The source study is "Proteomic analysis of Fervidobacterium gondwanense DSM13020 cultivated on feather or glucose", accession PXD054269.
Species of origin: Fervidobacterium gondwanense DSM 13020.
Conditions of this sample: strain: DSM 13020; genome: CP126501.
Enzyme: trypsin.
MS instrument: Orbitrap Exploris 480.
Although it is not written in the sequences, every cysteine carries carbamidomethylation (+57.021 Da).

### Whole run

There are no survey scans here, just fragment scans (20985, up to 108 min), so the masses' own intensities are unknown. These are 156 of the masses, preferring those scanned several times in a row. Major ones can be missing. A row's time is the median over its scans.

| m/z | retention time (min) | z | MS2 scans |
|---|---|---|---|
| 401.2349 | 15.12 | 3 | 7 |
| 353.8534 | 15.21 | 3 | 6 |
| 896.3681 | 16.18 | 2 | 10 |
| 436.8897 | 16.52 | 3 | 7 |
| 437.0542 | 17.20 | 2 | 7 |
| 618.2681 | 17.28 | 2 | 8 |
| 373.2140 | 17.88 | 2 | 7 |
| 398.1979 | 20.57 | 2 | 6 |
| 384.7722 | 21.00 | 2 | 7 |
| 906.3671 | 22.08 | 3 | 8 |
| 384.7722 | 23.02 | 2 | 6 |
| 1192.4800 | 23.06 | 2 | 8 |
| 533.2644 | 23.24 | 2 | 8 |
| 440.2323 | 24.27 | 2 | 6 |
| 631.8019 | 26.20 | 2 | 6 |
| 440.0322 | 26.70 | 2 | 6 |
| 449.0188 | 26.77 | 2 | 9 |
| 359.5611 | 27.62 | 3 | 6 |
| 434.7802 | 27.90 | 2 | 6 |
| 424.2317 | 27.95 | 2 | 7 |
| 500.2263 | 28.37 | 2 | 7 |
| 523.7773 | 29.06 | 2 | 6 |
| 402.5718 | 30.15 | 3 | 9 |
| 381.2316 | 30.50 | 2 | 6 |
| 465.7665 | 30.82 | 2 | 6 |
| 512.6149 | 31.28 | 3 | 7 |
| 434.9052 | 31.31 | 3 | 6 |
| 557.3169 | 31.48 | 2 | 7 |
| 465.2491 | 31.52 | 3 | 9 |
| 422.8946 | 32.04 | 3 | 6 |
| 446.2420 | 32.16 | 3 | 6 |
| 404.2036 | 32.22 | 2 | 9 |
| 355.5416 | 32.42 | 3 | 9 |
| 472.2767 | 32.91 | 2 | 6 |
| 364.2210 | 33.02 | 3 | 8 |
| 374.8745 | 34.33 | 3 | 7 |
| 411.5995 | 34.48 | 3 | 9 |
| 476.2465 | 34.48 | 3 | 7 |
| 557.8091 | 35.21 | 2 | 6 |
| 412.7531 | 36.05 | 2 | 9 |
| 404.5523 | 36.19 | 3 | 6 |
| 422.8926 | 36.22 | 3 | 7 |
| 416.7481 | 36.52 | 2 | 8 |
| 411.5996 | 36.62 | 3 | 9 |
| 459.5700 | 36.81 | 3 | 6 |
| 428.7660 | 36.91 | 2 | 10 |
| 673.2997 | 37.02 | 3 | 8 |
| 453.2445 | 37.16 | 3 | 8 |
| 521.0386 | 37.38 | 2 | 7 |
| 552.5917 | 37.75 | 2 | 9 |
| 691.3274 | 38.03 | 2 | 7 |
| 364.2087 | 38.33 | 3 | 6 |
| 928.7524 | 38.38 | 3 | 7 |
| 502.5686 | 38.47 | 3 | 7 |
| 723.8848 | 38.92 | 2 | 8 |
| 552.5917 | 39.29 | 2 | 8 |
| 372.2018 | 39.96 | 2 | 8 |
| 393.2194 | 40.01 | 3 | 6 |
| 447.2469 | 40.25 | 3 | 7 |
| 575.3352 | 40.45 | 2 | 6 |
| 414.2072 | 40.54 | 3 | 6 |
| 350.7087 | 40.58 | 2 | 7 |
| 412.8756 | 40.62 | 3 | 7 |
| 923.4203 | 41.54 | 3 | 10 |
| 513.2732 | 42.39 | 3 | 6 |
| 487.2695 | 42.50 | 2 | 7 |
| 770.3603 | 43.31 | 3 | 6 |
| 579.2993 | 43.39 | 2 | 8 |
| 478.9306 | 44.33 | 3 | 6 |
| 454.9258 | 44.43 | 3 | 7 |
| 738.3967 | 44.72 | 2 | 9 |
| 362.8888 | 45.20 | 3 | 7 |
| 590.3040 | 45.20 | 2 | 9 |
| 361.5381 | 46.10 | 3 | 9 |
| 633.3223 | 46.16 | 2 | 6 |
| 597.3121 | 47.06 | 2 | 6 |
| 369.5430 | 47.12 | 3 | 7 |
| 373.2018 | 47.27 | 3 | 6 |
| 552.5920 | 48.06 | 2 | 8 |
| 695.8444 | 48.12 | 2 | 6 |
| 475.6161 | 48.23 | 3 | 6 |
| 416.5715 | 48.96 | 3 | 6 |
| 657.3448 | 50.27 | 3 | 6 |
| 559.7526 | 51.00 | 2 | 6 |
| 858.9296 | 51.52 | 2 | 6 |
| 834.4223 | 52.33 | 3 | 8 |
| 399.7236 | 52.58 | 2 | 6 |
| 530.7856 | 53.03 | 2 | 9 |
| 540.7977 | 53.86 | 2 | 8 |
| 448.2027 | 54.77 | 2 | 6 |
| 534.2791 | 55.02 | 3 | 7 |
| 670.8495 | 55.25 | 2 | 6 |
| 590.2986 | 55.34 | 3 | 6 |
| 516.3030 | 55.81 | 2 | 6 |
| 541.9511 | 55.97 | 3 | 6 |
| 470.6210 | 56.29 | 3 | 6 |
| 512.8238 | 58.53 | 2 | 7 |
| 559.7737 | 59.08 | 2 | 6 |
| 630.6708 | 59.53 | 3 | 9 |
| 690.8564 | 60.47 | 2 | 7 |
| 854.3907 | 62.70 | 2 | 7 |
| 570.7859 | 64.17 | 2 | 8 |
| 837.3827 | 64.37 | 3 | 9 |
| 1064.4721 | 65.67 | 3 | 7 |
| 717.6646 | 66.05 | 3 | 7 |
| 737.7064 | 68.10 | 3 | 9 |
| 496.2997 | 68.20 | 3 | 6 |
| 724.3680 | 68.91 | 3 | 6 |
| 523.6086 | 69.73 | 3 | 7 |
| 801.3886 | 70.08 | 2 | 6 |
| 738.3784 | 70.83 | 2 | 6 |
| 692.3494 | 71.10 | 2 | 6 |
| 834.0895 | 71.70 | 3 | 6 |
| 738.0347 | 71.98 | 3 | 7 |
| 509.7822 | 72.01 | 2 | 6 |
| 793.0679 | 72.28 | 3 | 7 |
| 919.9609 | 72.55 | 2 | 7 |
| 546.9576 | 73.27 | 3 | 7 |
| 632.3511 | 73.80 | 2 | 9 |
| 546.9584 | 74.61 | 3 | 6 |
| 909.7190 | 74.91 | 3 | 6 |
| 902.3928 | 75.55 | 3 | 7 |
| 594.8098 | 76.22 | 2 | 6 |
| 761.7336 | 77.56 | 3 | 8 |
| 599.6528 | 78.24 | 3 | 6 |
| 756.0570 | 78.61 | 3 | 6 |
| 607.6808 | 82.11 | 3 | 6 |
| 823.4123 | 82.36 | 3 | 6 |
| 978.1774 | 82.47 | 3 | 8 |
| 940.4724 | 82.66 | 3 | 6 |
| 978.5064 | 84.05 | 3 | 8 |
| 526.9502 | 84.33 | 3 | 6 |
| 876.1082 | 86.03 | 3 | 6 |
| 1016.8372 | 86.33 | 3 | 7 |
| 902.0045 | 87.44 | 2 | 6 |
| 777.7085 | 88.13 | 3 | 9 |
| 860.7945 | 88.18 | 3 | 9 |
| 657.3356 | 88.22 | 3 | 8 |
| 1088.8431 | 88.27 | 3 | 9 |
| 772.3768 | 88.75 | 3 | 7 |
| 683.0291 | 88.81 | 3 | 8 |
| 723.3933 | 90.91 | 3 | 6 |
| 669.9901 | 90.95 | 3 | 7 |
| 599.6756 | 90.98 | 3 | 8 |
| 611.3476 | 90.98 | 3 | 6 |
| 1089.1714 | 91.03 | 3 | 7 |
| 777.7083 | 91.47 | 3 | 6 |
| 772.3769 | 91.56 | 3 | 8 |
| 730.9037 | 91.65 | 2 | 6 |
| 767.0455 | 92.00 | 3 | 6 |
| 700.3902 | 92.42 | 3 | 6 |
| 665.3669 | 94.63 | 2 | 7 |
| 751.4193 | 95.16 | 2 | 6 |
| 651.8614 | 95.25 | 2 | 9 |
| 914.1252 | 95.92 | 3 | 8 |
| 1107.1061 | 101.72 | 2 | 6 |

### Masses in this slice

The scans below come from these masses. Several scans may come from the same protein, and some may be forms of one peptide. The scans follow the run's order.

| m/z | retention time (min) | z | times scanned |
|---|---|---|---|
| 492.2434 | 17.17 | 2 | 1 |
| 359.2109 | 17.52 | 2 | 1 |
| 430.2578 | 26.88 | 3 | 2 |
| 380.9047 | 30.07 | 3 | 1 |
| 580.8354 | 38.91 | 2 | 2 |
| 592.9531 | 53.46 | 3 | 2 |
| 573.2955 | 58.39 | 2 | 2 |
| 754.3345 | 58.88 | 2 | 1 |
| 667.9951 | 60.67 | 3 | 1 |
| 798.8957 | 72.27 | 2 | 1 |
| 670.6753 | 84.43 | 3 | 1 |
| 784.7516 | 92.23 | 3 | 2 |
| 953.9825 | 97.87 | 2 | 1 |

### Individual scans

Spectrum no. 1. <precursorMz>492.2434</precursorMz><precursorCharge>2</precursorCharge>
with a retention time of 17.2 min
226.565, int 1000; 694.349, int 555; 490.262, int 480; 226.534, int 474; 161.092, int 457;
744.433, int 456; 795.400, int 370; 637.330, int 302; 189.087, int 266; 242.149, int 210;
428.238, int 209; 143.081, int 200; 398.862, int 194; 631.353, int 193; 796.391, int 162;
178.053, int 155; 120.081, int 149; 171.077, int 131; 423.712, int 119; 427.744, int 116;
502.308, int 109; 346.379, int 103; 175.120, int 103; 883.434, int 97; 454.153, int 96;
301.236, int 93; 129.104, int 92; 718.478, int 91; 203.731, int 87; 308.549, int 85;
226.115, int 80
ID: TSTGFGTGGAK (0.90)
Protein: Deoxyribose-phosphate aldolase (deoC, A0A1M7RTX6)
Explained peaks: 120.081: immonium F | 129.104: y1-H2O+ | 161.092: a2+ | 171.077: b2-H2O+ | 189.087: b2+ | 490.262: y6+ | 637.330: y7+ | 694.349: y8+ | 795.400: y9+

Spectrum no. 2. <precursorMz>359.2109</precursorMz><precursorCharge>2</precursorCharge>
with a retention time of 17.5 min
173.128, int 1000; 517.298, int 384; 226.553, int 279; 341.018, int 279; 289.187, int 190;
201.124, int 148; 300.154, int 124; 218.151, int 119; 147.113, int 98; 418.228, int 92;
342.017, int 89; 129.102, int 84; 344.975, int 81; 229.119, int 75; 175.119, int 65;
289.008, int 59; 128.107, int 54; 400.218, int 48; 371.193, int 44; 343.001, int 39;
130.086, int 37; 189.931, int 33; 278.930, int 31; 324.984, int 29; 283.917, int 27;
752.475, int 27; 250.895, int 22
ID: SIVEAAK (0.90); alternatively SLIDAAK (0.05)
Another sequence also explains some of the peaks.
Protein: Deoxyribose-phosphate aldolase (deoC, A0A1M7RTX6)
Explained peaks (top candidate): 129.102: y1-H2O+ | 130.086: y1-NH3+ | 147.113: y1+ | 173.128: a2+ | 201.124: b2+ | 218.151: y2+ | 229.119: internal-VE | 289.187: y3+ | 300.154: internal-VEA | 371.193: internal-VEAA | 400.218: y4-H2O+ | 418.228: y4+ | 517.298: y5+

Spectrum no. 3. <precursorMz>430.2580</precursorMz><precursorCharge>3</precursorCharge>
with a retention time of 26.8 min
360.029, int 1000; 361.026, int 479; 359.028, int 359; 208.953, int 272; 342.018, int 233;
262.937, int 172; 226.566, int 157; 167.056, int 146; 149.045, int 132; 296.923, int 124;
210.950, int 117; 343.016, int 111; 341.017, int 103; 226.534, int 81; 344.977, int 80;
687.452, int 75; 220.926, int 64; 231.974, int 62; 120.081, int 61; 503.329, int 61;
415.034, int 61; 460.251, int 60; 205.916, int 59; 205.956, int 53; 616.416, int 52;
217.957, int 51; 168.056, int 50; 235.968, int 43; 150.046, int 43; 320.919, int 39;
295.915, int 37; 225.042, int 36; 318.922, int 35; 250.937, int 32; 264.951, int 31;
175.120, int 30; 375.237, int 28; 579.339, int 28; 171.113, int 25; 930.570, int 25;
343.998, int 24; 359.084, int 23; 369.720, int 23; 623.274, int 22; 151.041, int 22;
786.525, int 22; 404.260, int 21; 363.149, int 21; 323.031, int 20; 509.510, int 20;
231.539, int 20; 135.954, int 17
ID: IGTSSGVAIVTRK (0.90)
Protein: Deoxyribose-phosphate aldolase (deoC, A0A1M7RTX6)
Explained peaks: 171.113: b2+ | 404.260: y3+ | 503.329: y4+ | 579.339: y12-H2O++ | 616.416: y5+ | 687.452: y6+ | 786.525: y7+ | 930.570: y9+

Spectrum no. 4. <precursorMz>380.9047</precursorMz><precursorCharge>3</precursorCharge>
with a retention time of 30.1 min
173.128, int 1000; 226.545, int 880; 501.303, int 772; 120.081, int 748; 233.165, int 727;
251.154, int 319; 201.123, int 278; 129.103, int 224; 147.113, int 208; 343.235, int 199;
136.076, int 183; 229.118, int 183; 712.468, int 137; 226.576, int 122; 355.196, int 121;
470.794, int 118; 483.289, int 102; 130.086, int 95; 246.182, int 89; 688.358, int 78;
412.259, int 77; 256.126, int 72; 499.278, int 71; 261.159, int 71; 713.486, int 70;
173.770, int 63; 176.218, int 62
Compared with scan 2, this peptide measures about 423.29 Da heavier. The peaks in common include that scan's b2+ and y1+. Moved by the same mass: scan 2's y3+ to 712.468 (y7+ here).
ID: SIVEAAKVPVK (0.90)
Protein: Deoxyribose-phosphate aldolase (deoC, A0A1M7RTX6)
Explained peaks: 129.103: y1-H2O+ | 130.086: y1-NH3+ | 147.113: y1+ | 173.128: a2+ | 201.123: b2+ | 246.182: y2+ | 343.235: y3+ | 412.259: y8-H2O++ | 470.794: y9++ | 712.468: y7+

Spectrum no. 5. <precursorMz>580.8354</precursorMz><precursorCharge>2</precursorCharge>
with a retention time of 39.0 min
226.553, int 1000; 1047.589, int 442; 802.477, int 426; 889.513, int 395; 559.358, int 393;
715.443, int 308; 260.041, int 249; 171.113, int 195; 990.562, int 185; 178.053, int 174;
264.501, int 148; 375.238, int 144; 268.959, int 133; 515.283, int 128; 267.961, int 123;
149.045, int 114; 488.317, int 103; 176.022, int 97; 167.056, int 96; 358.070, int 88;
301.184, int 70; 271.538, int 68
Relative to scan 3, the neutral mass is about 128.10 Da lighter. Recurring here: scan 3's b2+. Shifted by that mass: that scan's y4+ to 375.238 (y3+ here), y5+ to 488.317 (y4+ here), y6+ to 559.358 (y5+ here), y9+ to 802.477 (y8+ here).
ID: IGTSSGVAIVTR (0.99)
Protein: Deoxyribose-phosphate aldolase (deoC, A0A1M7RTX6)
Explained peaks: 171.113: b2+ | 375.238: y3+ | 488.317: y4+ | 515.283: y11-H2O++ | 559.358: y5+ | 715.443: y7+ | 802.477: y8+ | 889.513: y9+ | 990.562: y10+ | 1047.589: y11+

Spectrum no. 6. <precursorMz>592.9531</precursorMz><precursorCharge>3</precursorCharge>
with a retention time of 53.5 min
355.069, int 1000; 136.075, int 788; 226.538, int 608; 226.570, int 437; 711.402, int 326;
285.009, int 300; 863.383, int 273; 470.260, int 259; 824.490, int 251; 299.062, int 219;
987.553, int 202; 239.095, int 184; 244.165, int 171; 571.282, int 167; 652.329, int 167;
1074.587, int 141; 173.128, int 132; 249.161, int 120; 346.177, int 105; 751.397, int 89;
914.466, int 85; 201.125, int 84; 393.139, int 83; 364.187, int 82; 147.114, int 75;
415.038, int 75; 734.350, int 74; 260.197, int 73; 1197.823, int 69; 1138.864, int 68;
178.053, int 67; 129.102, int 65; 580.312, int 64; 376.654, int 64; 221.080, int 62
ID: LREGDYEYVYNDIK (0.99)
Protein: Deoxyribose-phosphate aldolase (deoC, A0A1M7RTX6)
Explained peaks: 129.102: y1-H2O+ | 136.075: immonium Y | 147.114: y1+ | 260.197: y2+ | 393.139: internal-YND | 571.282: b5+ | 652.329: y5+ | 734.350: b6+ | 751.397: y6+ | 863.383: b7+ | 914.466: y7+

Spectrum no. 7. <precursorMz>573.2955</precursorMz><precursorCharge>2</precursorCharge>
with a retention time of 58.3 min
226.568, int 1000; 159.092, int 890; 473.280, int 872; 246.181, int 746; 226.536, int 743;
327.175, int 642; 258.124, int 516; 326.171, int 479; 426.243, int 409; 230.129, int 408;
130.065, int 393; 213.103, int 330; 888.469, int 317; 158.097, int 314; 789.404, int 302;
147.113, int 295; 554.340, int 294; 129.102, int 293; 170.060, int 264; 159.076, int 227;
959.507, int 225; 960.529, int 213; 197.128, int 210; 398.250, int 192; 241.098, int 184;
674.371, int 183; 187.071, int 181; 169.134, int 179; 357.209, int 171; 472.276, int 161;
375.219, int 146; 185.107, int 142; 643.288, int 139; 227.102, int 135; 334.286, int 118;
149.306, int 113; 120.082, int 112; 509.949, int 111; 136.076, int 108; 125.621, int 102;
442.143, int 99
ID: WAVDGEIEVK (0.99)
Protein: Deoxyribose-phosphate aldolase (deoC, A0A1M7RTX6)
Explained peaks: 129.102: y1-H2O+ | 147.113: y1+ | 159.092: immonium W | 230.129: a2+ | 246.181: y2+ | 258.124: b2+ | 357.209: y3-H2O+ | 375.219: y3+ | 674.371: y6+ | 789.404: y7+ | 888.469: y8+ | 959.507: y9+

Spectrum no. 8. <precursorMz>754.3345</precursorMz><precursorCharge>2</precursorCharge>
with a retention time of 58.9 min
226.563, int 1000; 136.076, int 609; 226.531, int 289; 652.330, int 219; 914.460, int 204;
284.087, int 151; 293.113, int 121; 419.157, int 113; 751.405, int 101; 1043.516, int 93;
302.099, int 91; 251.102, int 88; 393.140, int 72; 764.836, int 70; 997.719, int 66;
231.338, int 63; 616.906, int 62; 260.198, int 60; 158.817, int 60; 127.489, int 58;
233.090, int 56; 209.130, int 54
Compared with scan 6, the neutral mass is about 269.18 Da lighter. Shared peaks include that scan's y2+, y5+, y6+ and y7+. Moved by the same mass: scan 6's b5+ to 302.099 (b3+ here).
ID: EGDYEYVYNDIK (0.99)
Protein: Deoxyribose-phosphate aldolase (deoC, A0A1M7RTX6)
Explained peaks: 136.076: immonium Y | 260.198: y2+ | 284.087: b3-H2O+ | 293.113: internal-YE | 302.099: b3+ | 393.140: internal-YND | 652.330: y5+ | 751.405: y6+ | 914.460: y7+ | 1043.516: y8+

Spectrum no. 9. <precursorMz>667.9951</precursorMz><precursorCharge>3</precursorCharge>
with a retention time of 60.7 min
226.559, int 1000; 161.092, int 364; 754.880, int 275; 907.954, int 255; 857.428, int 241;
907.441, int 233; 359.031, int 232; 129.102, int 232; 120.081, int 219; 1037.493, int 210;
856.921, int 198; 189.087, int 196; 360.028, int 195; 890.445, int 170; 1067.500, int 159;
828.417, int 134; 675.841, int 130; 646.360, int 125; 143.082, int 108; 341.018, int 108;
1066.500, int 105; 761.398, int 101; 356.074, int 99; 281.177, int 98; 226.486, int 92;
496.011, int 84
ID: TSTGFGTGGAKFEDVQLMR (0.99)
Protein: Deoxyribose-phosphate aldolase (deoC, A0A1M7RTX6)
Explained peaks: 120.081: immonium F | 161.092: a2+ | 189.087: b2+ | 646.360: y5+ | 675.841: y12++ | 754.880: y14++ | 761.398: y6+ | 828.417: y15++ | 856.921: y16++ | 857.428: y16++ isotope | 890.445: y7+ | 907.441: y17++ | 1037.493: y8+

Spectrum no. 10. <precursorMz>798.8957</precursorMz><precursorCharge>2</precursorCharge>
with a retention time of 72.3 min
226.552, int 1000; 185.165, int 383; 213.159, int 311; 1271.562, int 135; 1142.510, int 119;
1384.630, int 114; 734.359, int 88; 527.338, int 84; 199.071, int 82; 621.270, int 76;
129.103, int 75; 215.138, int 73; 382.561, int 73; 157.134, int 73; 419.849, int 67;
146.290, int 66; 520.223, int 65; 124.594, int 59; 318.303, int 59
ID: VIIETCFLTDEEK (0.99)
Protein: Deoxyribose-phosphate aldolase (deoC, A0A1M7RTX6)
Explained peaks: 129.103: y1-H2O+ | 185.165: a2+ | 213.159: b2+ | 215.138: internal-LT | 520.223: y4+ | 621.270: y5+ | 734.359: y6+ | 1142.510: y9+ | 1271.562: y10+ | 1384.630: y11+

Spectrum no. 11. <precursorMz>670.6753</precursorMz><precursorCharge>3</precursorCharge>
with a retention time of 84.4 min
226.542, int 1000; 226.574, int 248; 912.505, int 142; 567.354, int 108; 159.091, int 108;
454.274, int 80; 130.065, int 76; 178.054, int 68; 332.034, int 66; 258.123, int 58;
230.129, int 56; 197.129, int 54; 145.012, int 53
ID: WAVENGAQEIDMVIHIGK (0.60)
Protein: Deoxyribose-phosphate aldolase (deoC, A0A1M7RTX6), if the peptide is right
Explained peaks: 159.091: immonium W | 230.129: a2+ | 258.123: b2+ | 454.274: y4+ | 567.354: y5+ | 912.505: y8+

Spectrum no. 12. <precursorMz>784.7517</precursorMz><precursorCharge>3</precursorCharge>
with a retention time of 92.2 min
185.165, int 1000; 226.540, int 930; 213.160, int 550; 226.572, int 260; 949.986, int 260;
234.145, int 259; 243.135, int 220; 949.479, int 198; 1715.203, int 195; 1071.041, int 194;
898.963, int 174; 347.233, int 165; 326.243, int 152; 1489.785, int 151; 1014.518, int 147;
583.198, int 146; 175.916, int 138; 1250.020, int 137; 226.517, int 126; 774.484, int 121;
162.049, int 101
ID: VIIETCFLTDEEKVAASVISK (0.90)
Protein: Deoxyribose-phosphate aldolase (deoC, A0A1M7RTX6)
Explained peaks: 185.165: a2+ | 213.160: b2+ | 234.145: y2+ | 243.135: internal-IE | 326.243: b3+ | 347.233: y3+ | 774.484: y8+ | 898.963: y16++ | 949.479: y17++ | 949.986: y17++ isotope | 1489.785: y14+

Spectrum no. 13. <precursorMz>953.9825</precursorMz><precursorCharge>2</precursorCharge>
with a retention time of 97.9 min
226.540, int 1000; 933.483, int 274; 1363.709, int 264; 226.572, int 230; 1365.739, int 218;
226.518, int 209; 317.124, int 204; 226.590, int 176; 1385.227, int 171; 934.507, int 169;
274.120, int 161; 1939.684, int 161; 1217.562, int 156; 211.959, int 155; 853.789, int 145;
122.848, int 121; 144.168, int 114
ID: GVCINPSFVPMVSQMLK (0.60)
Protein: Deoxyribose-phosphate aldolase (deoC, A0A1M7RTX6), if the peptide is right
Explained peaks: 317.124: b3+ | 933.483: y8+ | 1363.709: y12+

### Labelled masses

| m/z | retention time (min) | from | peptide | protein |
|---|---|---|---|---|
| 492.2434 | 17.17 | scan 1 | TSTGFGTGGAK | deoC |
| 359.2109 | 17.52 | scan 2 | SIVEAAK | deoC |
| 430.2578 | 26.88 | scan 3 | IGTSSGVAIVTRK | deoC |
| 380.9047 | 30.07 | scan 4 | SIVEAAKVPVK | deoC |
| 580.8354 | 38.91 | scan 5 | IGTSSGVAIVTR | deoC |
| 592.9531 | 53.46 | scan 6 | LREGDYEYVYNDIK | deoC |
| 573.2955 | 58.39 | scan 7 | WAVDGEIEVK | deoC |
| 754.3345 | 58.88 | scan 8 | EGDYEYVYNDIK | deoC |
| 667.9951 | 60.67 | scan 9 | TSTGFGTGGAKFEDVQLMR | deoC |
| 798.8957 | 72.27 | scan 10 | VIIETCFLTDEEK | deoC |
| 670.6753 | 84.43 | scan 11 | WAVENGAQEIDMVIHIGK (uncertain) | deoC, if the peptide is right |
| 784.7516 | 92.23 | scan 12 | VIIETCFLTDEEKVAASVISK | deoC |
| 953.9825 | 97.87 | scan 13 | GVCINPSFVPMVSQMLK (uncertain) | deoC, if the peptide is right |

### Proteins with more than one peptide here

- Scans 1, 2, 3, 4, 5, 6, 7, 8, 9, 10 and 12: 11 peptides of Deoxyribose-phosphate aldolase (deoC, A0A1M7RTX6). These scans cover residues 126-171, 180-208 and 230-242 of its 249 residues. Scans 11 and 13 may belong here too.